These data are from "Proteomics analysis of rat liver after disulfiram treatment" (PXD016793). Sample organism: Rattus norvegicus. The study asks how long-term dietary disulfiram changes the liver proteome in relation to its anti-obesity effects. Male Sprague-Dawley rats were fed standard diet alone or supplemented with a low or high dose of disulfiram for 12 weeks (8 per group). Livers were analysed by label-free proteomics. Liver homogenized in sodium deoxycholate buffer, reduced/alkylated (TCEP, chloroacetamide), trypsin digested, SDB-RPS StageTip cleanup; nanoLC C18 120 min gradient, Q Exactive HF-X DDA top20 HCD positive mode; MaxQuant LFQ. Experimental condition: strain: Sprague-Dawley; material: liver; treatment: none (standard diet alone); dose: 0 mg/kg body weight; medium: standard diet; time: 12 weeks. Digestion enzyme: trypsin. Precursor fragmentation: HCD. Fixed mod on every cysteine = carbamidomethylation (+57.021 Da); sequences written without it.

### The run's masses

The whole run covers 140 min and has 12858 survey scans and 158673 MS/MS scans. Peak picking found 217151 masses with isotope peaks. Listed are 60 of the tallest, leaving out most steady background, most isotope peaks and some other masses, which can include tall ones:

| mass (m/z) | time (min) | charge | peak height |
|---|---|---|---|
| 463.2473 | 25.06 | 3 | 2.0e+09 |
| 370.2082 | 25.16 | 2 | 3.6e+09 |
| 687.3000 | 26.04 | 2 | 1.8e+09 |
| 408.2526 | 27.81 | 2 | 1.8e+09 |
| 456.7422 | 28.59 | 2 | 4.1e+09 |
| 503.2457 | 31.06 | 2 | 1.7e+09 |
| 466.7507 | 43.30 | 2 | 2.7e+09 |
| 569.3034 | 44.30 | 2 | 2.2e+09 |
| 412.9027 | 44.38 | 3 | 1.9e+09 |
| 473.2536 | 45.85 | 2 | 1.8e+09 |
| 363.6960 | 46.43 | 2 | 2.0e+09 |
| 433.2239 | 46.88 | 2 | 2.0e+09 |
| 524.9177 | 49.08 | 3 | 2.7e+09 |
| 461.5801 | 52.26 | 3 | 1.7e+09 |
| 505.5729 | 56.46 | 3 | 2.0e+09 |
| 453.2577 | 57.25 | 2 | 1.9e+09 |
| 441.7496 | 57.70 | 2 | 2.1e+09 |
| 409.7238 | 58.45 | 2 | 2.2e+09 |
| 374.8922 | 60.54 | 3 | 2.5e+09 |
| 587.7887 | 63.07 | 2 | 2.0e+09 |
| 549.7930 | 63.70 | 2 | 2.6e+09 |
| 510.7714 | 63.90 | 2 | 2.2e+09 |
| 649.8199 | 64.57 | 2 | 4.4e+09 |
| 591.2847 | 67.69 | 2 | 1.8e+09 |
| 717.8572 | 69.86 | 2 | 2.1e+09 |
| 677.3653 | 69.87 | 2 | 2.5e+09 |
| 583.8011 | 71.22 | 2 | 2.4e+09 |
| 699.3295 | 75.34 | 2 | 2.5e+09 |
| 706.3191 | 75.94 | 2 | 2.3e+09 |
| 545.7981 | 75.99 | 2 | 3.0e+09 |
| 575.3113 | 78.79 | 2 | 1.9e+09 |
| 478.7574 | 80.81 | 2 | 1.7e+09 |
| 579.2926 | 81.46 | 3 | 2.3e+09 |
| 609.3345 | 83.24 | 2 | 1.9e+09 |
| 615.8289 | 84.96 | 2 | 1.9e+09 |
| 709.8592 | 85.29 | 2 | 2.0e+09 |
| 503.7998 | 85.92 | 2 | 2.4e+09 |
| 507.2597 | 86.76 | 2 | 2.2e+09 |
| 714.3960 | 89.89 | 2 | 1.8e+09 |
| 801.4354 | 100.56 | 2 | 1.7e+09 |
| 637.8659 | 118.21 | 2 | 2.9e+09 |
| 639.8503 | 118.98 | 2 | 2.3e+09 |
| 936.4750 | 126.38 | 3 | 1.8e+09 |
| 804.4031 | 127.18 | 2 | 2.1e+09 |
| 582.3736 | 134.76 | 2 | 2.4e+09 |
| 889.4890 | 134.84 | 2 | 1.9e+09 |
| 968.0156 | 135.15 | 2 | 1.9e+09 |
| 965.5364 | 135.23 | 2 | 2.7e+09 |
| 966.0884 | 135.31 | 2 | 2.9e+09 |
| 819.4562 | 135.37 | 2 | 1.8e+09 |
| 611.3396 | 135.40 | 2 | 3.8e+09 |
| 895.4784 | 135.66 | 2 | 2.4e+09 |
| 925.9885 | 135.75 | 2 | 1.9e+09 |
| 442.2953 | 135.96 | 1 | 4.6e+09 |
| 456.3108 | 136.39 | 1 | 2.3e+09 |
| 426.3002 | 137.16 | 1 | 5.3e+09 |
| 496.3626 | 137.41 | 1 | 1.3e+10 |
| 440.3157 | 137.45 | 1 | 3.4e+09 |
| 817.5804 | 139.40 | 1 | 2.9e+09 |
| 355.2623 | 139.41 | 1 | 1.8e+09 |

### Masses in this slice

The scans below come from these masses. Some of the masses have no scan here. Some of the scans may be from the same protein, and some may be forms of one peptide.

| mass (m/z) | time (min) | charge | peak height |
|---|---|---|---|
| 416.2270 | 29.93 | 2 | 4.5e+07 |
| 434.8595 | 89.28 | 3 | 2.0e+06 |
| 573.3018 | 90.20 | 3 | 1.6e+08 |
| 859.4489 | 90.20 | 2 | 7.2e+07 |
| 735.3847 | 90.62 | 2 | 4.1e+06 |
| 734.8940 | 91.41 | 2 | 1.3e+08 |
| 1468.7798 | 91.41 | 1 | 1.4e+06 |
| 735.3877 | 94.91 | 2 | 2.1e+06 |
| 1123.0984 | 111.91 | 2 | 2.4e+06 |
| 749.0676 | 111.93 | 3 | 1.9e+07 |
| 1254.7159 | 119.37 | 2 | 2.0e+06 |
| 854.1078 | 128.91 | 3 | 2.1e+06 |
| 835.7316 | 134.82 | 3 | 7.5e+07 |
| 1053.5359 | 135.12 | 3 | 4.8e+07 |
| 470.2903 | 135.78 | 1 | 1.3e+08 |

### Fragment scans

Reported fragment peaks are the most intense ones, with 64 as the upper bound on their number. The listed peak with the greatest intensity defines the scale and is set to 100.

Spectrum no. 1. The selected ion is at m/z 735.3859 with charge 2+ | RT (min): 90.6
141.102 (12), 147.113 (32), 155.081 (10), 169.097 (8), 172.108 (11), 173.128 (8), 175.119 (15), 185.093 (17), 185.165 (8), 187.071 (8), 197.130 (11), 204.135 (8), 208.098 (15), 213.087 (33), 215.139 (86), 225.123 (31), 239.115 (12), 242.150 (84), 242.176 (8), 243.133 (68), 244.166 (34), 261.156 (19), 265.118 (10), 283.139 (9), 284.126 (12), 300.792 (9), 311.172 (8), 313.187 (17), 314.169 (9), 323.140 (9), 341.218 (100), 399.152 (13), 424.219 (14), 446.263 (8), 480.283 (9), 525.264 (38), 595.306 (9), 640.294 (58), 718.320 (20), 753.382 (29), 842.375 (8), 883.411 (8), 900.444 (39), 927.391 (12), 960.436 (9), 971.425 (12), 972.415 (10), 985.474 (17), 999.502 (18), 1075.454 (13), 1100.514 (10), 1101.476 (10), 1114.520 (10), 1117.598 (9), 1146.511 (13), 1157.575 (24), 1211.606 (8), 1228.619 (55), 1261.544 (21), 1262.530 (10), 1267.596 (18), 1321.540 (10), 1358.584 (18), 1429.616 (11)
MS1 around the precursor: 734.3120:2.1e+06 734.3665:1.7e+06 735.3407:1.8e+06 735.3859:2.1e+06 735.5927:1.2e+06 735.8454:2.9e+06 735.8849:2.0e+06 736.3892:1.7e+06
Possible identities: {"LQAGTVFIN[Deamidated]TYNK": "99%"}
Source protein: Cytosolic 10-formyltetrahydrofolate dehydrogenase (Aldh1l1, P28037)
Annotated peaks: y1 = 147.113, b2-NH3 = 225.123, b2 = 242.150, y2 = 261.156, b3 = 313.187, y3 = 424.219, y4 = 525.264, y5 = 640.294, y6 = 753.382, y7-NH3 = 883.411, y7 = 900.444, y10 = 1157.575, y11-NH3 = 1211.606, y11 = 1228.619

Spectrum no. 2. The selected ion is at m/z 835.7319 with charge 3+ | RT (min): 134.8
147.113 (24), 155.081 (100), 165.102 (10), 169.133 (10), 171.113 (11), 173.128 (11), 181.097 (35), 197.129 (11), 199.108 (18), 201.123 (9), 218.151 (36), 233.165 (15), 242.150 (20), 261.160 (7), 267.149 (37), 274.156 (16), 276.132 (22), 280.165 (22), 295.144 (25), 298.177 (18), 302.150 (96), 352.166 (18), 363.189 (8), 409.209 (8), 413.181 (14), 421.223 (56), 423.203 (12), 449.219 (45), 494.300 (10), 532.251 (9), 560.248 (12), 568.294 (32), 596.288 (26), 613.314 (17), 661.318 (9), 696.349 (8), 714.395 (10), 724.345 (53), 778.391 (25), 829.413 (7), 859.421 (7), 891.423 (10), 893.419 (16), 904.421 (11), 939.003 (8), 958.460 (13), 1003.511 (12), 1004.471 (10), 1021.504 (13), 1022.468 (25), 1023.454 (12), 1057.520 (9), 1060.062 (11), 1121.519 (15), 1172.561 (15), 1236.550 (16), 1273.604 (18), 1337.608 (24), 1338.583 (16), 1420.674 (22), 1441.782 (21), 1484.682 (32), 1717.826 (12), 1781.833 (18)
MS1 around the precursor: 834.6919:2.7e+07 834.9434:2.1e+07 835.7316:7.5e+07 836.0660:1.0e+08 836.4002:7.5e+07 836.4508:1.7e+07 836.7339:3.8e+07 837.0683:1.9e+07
Possible identities: {"PGFFFQPTVFTDVEDHM[Oxidation]YIAK": "98%"}
Source protein: Cytosolic 10-formyltetrahydrofolate dehydrogenase (Aldh1l1, P28037)
Annotated peaks: y1 = 147.113, b2 = 155.081, PT-CO internal = 171.113, PT-H2O internal = 181.097, PT internal = 199.108, y2-NH3 = 201.123, y2 = 218.151, FF-CO internal = 267.149, a3 = 274.156, FQ internal = 276.132, PTV-H2O internal = 280.165, FF internal = 295.144, PTV internal = 298.177, b3 = 302.150, GFF internal = 352.166, a4 = 421.223, FFQ internal = 423.203, b4 = 449.219, y4 = 494.300, a5 = 568.294, b5 = 596.288, PTVFTD internal = 661.318, a6 = 696.349, y6-CH4SO = 714.395, b6 = 724.345, y6 = 778.391, y15-CH4SO 2+ = 859.421, y15 2+ = 891.423, y7 = 893.419, y8-CH4SO = 958.460, b9-H2O = 1003.511, b9 = 1021.504, y8 = 1022.468, y9 = 1121.519, y10-CH4SO = 1172.561, y10 = 1236.550, y11-CH4SO = 1273.604, y11 = 1337.608, y12-CH4SO = 1420.674, y12 = 1484.682, y15 = 1781.833

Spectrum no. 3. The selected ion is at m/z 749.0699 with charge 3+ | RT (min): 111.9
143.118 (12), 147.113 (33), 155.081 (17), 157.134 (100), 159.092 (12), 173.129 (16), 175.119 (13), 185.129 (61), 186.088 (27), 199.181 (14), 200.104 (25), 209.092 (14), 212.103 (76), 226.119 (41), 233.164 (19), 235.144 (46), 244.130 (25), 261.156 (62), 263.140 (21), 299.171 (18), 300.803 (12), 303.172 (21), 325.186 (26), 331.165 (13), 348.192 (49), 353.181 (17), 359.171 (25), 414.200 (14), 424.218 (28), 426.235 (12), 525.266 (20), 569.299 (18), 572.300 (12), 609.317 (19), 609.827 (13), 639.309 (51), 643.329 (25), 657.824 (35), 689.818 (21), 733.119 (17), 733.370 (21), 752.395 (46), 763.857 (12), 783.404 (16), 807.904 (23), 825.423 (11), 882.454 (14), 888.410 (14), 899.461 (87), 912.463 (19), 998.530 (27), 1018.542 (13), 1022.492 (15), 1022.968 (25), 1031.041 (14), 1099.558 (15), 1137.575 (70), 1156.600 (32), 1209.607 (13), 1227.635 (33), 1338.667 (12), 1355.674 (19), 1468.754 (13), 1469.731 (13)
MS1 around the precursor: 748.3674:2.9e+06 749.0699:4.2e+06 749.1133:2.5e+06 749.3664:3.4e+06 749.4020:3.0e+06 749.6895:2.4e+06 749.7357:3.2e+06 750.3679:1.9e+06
Relative to scan 1, this peptide measures about 775.43 Da heavier. The peaks in common include that scan's y1, y2, y3 and y4.
Possible identities: {"ALYVSDKLQAGTVFINTYNK": "99%"}
Source protein: Cytosolic 10-formyltetrahydrofolate dehydrogenase (Aldh1l1, P28037)
Annotated peaks: y1 = 147.113, a2 = 157.134, b2 = 185.129, QA internal = 200.104, y2-NH3 = 244.130, y2 = 261.156, y4 2+ = 263.140, b3 = 348.192, y3 = 424.218, y4 = 525.266, y5 = 639.309, y6 = 752.395, y7 = 899.461, y8 = 998.530, b9 = 1018.542, y18 2+ = 1031.041, y10 = 1156.600, y11-H2O = 1209.607, y11 = 1227.635, y12-NH3 = 1338.667, y12 = 1355.674, y13 = 1468.754

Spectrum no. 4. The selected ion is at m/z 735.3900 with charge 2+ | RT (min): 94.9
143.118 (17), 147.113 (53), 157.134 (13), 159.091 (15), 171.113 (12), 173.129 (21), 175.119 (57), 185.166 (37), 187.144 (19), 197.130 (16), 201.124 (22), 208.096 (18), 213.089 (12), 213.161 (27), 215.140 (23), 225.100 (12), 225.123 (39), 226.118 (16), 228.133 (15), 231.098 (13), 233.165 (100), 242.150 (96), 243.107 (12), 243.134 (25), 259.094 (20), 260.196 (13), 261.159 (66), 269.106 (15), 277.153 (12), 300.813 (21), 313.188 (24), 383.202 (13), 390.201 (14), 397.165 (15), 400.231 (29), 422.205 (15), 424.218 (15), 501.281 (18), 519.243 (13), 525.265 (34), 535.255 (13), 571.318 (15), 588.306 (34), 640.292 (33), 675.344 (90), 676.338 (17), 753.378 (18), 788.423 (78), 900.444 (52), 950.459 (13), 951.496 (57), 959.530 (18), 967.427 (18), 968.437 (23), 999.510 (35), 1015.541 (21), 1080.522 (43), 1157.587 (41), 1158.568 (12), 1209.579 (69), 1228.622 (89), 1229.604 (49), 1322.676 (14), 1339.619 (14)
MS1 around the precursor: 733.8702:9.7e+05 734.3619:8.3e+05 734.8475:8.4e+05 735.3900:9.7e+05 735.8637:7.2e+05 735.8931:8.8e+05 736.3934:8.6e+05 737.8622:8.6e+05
Same precursor as scan 1, but 4 min later. Shared peaks include that scan's y2, y3, y4, y5, y6, y7, y10 and y11.
Possible identities: {"LQAGTVFIN[Deamidated]TYNK": "99%"}
Source protein: Cytosolic 10-formyltetrahydrofolate dehydrogenase (Aldh1l1, P28037)
Annotated peaks: y1 = 147.113, b2-NH3 = 225.123, b2 = 242.150, y2 = 261.159, b3 = 313.188, y3 = 424.218, y4 = 525.265, y5 = 640.292, y6 = 753.378, y7 = 900.444, y8 = 999.510, y10 = 1157.587, y11 = 1228.622

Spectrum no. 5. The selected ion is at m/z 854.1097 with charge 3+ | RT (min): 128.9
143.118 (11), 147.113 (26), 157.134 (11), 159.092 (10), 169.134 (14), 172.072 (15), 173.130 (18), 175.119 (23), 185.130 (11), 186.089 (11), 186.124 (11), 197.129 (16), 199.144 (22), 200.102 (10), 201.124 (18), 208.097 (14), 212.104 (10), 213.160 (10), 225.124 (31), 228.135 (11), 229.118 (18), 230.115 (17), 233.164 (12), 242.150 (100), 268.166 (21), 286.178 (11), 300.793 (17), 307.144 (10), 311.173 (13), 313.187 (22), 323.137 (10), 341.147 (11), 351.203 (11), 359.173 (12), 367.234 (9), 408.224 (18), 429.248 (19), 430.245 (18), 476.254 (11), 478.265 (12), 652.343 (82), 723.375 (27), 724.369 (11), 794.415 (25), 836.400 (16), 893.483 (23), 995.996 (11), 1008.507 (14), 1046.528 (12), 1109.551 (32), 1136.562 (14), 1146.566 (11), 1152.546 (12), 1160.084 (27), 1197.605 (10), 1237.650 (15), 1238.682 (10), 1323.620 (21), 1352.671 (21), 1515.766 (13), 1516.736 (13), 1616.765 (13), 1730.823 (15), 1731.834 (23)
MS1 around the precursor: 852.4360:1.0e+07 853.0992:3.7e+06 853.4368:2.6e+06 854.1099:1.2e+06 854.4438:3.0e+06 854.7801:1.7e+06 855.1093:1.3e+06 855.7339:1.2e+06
Compared with scan 4, this peptide measures about 1090.54 Da heavier. The peaks in common include scan 4's b2, b3 and y1. Moved by the same mass: that scan's y5 to 1730.823 (y16 here).
Possible identities: {"LQAGTVFINTYN[Deamidated]KTDVAAPFGGFK": "90%", "LQAGTVFIN[Deamidated]TYNKTDVAAPFGGFK": "10%"}
Source protein: Cytosolic 10-formyltetrahydrofolate dehydrogenase (Aldh1l1, P28037)
Annotated peaks for the leading candidate: y1 = 147.113, QA internal = 200.102, TV internal = 201.124, b2-NH3 = 225.124, IN internal = 228.135, b2 = 242.150, b3 = 313.187, y3 = 351.203, PFGG internal = 359.173, y4 = 408.224, y6 = 652.343, y7 = 723.375, y8 = 794.415, y9 = 893.483, y18 2+ = 995.996, y10 = 1008.507, y11 = 1109.551, y22 2+ = 1160.084, y12 = 1237.650, y13 = 1352.671, y14 = 1515.766, y15 = 1616.765, y16 = 1730.823, y16 iso1 = 1731.834

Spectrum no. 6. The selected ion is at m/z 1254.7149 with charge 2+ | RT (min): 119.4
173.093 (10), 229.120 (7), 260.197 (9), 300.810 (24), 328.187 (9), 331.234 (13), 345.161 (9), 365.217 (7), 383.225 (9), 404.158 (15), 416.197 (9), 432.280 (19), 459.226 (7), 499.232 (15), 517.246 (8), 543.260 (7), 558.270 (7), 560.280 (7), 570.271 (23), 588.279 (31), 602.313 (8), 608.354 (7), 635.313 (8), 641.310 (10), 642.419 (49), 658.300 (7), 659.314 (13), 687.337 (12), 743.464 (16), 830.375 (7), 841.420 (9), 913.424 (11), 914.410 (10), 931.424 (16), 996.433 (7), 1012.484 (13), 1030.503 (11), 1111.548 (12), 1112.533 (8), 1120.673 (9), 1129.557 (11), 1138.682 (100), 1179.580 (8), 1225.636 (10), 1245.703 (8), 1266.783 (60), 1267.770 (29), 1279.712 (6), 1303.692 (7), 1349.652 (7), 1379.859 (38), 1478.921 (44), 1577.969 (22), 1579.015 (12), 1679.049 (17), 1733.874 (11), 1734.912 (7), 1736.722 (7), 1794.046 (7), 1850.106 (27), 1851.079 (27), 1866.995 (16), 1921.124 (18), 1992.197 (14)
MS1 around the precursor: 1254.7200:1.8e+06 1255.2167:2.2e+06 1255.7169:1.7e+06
Possible identities: {"TAACLAAGNTVVIKPAQVTPLTALK": "99%"}
Source protein: Cytosolic 10-formyltetrahydrofolate dehydrogenase (Aldh1l1, P28037)
Annotated peaks: b2 = 173.093, y2 = 260.197, y3 = 331.234, ACL internal = 345.161, PLTA internal = 383.225, b4 = 404.158, AACL internal = 416.197, y4 = 432.280, b5-H2O = 499.232, b5 = 517.246, a6 = 560.280, b6-H2O = 570.271, b6 = 588.279, b7-H2O = 641.310, y6 = 642.419, b7 = 659.314, y7 = 743.464, b9 = 830.375, b10-H2O = 913.424, b10-NH3 = 914.410, b10 = 931.424, b11-H2O = 1012.484, b11 = 1030.503, b12-H2O = 1111.548, b12-NH3 = 1112.533, y11-H2O = 1120.673, b12 = 1129.557, y11 = 1138.682, b13-NH3 = 1225.636, precursor-H2O 2+ = 1245.703, y12 = 1266.783, y13 = 1379.859, y14 = 1478.921, y15 = 1577.969, y16 = 1679.049, y18 = 1850.106, b19 = 1866.995, y19 = 1921.124, y20 = 1992.197

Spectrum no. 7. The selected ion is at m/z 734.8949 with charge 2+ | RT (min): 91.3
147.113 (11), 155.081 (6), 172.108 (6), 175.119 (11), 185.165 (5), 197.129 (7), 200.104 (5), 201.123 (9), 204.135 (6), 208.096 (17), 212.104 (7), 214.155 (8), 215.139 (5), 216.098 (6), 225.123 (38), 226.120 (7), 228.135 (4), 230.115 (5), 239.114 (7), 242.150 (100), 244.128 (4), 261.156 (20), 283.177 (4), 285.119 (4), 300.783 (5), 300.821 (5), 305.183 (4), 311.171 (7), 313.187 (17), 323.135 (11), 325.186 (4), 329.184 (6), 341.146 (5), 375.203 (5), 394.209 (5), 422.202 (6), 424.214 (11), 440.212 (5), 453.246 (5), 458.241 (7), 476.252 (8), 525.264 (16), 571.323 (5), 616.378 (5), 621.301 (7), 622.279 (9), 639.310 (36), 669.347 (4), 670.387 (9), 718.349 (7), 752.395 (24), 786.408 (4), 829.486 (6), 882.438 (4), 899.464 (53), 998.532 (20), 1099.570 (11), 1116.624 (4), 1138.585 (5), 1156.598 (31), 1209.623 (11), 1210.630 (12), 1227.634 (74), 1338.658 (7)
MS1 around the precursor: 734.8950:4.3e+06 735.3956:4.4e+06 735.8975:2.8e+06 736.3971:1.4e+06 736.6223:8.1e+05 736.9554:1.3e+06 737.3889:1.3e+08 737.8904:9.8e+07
Relative to scan 1, this peptide measures about 0.98 Da lighter. The peaks in common include that scan's b2, b3, y1, y2 and y4. Moved by the same mass: scan 1's y5 to 639.310, y6 to 752.395, y7 to 899.464, y10 to 1156.598, y11 to 1227.634.
Possible identities: {"LQAGTVFINTYNK": "99%"}
Source protein: Cytosolic 10-formyltetrahydrofolate dehydrogenase (Aldh1l1, P28037)
Annotated peaks: y1 = 147.113, QA-CO internal = 172.108, QA internal = 200.104, TV internal = 201.123, AGT-H2O internal = 212.104, a2 = 214.155, NT internal = 216.098, b2-NH3 = 225.123, IN internal = 228.135, AGT internal = 230.115, b2 = 242.150, y2-NH3 = 244.128, y2 = 261.156, INT-H2O internal = 311.171, b3 = 313.187, INT internal = 329.184, FIN internal = 375.203, b5-H2O = 453.246, FINT internal = 476.252, y4 = 525.264, y5-H2O = 621.301, y5-NH3 = 622.279, y5 = 639.310, y12-H2O 2+ = 669.347, y6 = 752.395, y7-NH3 = 882.438, y7 = 899.464, y8 = 998.532, y9 = 1099.570, y10-H2O = 1138.585, y10 = 1156.598, y11-H2O = 1209.623, y11-H2O iso1 = 1210.630, y11 = 1227.634, y12-NH3 = 1338.658

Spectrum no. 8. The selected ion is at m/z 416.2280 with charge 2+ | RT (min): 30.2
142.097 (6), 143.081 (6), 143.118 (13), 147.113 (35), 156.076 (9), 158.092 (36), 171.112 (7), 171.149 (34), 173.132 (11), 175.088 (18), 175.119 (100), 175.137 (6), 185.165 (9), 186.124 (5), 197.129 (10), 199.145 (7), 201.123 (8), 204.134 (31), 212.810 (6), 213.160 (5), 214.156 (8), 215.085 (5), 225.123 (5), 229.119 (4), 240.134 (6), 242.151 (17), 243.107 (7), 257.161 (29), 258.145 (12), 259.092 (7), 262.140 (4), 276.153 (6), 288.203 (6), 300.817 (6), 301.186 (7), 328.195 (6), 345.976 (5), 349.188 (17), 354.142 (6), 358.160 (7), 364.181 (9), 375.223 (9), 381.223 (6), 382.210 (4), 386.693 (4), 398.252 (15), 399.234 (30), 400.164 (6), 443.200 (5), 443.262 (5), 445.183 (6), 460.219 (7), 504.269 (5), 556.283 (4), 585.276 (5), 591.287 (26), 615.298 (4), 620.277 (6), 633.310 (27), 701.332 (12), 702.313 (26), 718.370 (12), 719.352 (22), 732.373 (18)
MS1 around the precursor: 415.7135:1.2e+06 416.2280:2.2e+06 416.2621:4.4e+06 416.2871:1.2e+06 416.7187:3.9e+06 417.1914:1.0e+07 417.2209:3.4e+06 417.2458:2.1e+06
Possible identities: {"VVEEVEK": "99%"}
Source protein: Cytosolic 10-formyltetrahydrofolate dehydrogenase (Aldh1l1, P28037)
Annotated peaks: y1 = 147.113, a2 = 171.149, b2 = 199.145, y2-H2O = 258.145, y2 = 276.153, y3 = 375.223, y4 = 504.269, y5-H2O = 615.298, y5 = 633.310, y6 = 732.373

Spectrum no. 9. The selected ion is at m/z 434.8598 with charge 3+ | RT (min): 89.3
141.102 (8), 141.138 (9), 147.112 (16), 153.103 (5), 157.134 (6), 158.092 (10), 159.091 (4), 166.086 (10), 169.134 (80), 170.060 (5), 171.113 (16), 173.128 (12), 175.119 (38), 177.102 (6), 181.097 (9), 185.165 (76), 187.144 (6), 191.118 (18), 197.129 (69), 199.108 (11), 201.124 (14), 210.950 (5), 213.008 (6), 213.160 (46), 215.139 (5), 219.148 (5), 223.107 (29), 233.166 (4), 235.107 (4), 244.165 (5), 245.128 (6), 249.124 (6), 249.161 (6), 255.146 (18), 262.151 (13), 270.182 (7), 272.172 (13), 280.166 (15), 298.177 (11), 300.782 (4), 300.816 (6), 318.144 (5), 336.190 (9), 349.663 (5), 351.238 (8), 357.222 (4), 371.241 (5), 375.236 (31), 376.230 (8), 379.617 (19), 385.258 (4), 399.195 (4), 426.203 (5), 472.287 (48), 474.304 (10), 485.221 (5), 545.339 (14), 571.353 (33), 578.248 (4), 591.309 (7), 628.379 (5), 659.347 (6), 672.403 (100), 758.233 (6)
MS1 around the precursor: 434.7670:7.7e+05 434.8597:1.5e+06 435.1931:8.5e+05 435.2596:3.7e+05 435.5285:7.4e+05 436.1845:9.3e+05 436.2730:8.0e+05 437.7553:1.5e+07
Possible identities: {"FADGDVDAVLSR with a calcium ion in place of two protons (+37.947 Da) (unlocalised)": "90%"}
Source protein: Cytosolic 10-formyltetrahydrofolate dehydrogenase (Aldh1l1, P28037)
Annotated peaks: y1-NH3 = 158.092, y1 = 175.119, a2 = 191.118, y2-NH3 = 245.128, y2 = 262.151, y6 2+ = 349.663, y3-H2O = 357.222, y3 = 375.236, y7 2+ = 399.195, y4 = 474.304, y9 2+ = 485.221, y5 = 545.339, y11 2+ = 578.248, b7 = 758.233

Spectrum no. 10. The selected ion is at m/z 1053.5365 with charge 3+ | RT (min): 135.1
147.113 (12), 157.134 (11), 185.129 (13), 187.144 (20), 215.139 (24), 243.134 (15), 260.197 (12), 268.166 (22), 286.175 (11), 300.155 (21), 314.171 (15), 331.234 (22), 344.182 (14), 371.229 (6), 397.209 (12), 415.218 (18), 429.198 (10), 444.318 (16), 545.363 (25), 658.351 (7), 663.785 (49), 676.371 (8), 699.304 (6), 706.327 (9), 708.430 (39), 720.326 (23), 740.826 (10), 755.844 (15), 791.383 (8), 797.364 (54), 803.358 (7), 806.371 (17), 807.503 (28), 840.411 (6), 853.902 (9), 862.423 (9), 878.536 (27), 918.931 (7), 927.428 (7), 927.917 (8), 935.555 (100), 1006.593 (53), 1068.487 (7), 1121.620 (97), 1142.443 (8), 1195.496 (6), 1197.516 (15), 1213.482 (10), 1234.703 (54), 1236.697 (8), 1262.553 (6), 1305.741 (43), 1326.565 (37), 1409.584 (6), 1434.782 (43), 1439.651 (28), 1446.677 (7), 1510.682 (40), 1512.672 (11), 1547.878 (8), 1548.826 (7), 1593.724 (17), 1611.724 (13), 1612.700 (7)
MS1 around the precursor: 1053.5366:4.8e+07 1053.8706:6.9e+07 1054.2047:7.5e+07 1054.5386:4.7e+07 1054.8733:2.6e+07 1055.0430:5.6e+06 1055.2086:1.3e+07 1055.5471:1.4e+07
Possible identities: {"LADVM[Oxidation]EQHQEELATIEALDAGAVYTLALK": "99%"}
Source protein: Cytosolic 10-formyltetrahydrofolate dehydrogenase (Aldh1l1, P28037)
Annotated peaks: y1 = 147.113, a2 = 157.134, b2 = 185.129, TI-CO internal = 187.144, TI internal = 215.139, EL internal = 243.134, y2 = 260.197, LAT-H2O internal = 268.166, LAT internal = 286.175, b3 = 300.155, ELA internal = 314.171, y3 = 331.234, TIE internal = 344.182, ELAT internal = 415.218, EALD internal = 429.198, y4 = 444.318, y5 = 545.363, b11 2+ = 663.785, y6 = 708.430, b12 2+ = 720.326, b13 2+ = 755.844, b14-H2O 2+ = 797.364, b7 = 803.358, b14 2+ = 806.371, y7 = 807.503, b15-H2O 2+ = 853.902, y8 = 878.536, b16 2+ = 927.428, y9 = 935.555, y10 = 1006.593, b9 = 1068.487, y11 = 1121.620, b10 = 1197.516, y12 = 1234.703, y13 = 1305.741, b11 = 1326.565, y14 = 1434.782, b12 = 1439.651, b13-CH4SO = 1446.677, b13 = 1510.682, y15 = 1547.878, b14-H2O = 1593.724, b14 = 1611.724

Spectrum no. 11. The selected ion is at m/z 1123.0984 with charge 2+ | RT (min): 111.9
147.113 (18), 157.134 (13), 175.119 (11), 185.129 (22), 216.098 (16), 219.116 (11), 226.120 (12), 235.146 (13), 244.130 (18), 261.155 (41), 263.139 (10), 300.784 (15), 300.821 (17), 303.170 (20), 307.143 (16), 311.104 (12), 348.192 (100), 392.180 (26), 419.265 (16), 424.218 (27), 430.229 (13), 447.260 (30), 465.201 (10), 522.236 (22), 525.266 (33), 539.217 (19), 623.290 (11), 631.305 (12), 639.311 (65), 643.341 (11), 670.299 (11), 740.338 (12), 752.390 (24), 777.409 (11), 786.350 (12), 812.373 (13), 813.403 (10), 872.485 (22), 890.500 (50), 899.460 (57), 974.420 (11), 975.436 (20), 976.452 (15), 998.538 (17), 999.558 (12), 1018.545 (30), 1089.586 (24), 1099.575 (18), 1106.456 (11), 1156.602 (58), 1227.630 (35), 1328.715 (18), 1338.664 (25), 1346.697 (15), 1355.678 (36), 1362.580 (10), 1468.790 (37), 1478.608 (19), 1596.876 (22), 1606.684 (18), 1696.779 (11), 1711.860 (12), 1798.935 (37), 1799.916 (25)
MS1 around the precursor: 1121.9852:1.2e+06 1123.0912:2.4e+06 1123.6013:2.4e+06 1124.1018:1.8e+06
The same neutral mass as scan 3, in a different charge state and at about the same time. Recurring here: that scan's y4, y5, y6, y7, y8, y10, y11 and y12.
Possible identities: {"ALYVSDKLQAGTVFINTYNK": "99%"}
Source protein: Cytosolic 10-formyltetrahydrofolate dehydrogenase (Aldh1l1, P28037)
Annotated peaks: y1 = 147.113, a2 = 157.134, b2 = 185.129, NT internal = 216.098, YV-CO internal = 235.146, y2-NH3 = 244.130, y2 = 261.155, YV internal = 263.139, b3 = 348.192, a4 = 419.265, y3 = 424.218, VSDK internal = 430.229, b4 = 447.260, y4 = 525.266, b6-H2O = 631.305, y5 = 639.311, y6 = 752.390, b7 = 777.409, b8-H2O = 872.485, b8 = 890.500, y7 = 899.460, y8 = 998.538, b9 = 1018.545, b10 = 1089.586, y9 = 1099.575, y10 = 1156.602, y11 = 1227.630, b13-H2O = 1328.715, y12-NH3 = 1338.664, y12 = 1355.678, y13 = 1468.790, y14 = 1596.876, y16 = 1798.935

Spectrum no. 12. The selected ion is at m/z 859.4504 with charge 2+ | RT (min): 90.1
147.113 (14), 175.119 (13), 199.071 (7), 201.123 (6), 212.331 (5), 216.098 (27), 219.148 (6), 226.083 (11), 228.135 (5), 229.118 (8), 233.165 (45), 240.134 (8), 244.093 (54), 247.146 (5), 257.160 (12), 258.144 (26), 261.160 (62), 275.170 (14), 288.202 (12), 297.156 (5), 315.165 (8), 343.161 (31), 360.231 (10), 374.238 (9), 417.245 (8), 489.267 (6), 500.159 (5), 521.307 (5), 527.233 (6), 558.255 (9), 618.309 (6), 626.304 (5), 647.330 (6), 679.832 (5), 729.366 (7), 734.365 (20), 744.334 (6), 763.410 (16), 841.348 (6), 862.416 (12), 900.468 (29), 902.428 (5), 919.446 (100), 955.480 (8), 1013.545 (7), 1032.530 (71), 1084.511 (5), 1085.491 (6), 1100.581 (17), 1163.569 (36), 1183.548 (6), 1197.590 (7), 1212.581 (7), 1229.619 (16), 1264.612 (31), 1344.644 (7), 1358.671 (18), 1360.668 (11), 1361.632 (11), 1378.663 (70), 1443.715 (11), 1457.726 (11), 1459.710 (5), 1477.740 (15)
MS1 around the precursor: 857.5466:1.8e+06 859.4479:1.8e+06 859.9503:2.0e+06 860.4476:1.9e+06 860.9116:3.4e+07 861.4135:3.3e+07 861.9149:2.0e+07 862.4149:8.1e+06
Possible identities: {"LFVEESIHNQFVQK": "99%"}
Source protein: Cytosolic 10-formyltetrahydrofolate dehydrogenase (Aldh1l1, P28037)
Annotated peaks: y1 = 147.113, a2 = 233.165, y2-H2O = 257.160, y2-NH3 = 258.144, b2 = 261.160, y2 = 275.170, b3 = 360.231, y3 = 374.238, b4 = 489.267, y4 = 521.307, HNQF internal = 527.233, b5 = 618.309, y11 2+ = 679.832, y12 2+ = 729.366, y6 = 763.410, y7 = 900.468, b8 = 955.480, y8 = 1013.545, y9 = 1100.581, b10 = 1197.590, y10-NH3 = 1212.581, y10 = 1229.619, b11 = 1344.644, y11 = 1358.671, b12 = 1443.715, y12 = 1457.726

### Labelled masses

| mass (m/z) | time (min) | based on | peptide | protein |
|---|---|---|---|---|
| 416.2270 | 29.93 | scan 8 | VVEEVEK | Aldh1l1 |
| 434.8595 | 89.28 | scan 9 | FADGDVDAVLSR with a calcium ion in place of two protons (+37.947 Da); the site is not settled | Aldh1l1 |
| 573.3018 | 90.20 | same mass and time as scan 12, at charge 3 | LFVEESIHNQFVQK | Aldh1l1 |
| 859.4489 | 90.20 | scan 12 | LFVEESIHNQFVQK | Aldh1l1 |
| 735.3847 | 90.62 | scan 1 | LQAGTVFIN[Deamidated]TYNK | Aldh1l1 |
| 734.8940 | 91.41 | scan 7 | LQAGTVFINTYNK | Aldh1l1 |
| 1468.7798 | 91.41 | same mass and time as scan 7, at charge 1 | LQAGTVFINTYNK | Aldh1l1 |
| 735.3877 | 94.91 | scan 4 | LQAGTVFIN[Deamidated]TYNK | Aldh1l1 |
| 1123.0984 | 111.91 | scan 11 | ALYVSDKLQAGTVFINTYNK | Aldh1l1 |
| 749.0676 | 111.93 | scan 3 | ALYVSDKLQAGTVFINTYNK | Aldh1l1 |
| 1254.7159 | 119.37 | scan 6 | TAACLAAGNTVVIKPAQVTPLTALK | Aldh1l1 |
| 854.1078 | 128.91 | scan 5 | LQAGTVFINTYN[Deamidated]KTDVAAPFGGFK (site uncertain) | Aldh1l1 |
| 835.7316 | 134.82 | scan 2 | PGFFFQPTVFTDVEDHM[Oxidation]YIAK | Aldh1l1 |
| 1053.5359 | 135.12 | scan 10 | LADVM[Oxidation]EQHQEELATIEALDAGAVYTLALK | Aldh1l1 |
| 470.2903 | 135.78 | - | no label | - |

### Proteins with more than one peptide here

- Scans 1, 2, 3, 4, 5, 6, 7, 8, 9, 10, 11 and 12: 9 peptides of Cytosolic 10-formyltetrahydrofolate dehydrogenase (Aldh1l1, P28037). These scans cover residues 492-520, 584-608, 713-733, 782-802, 815-826 and 846-876 of its 902 residues.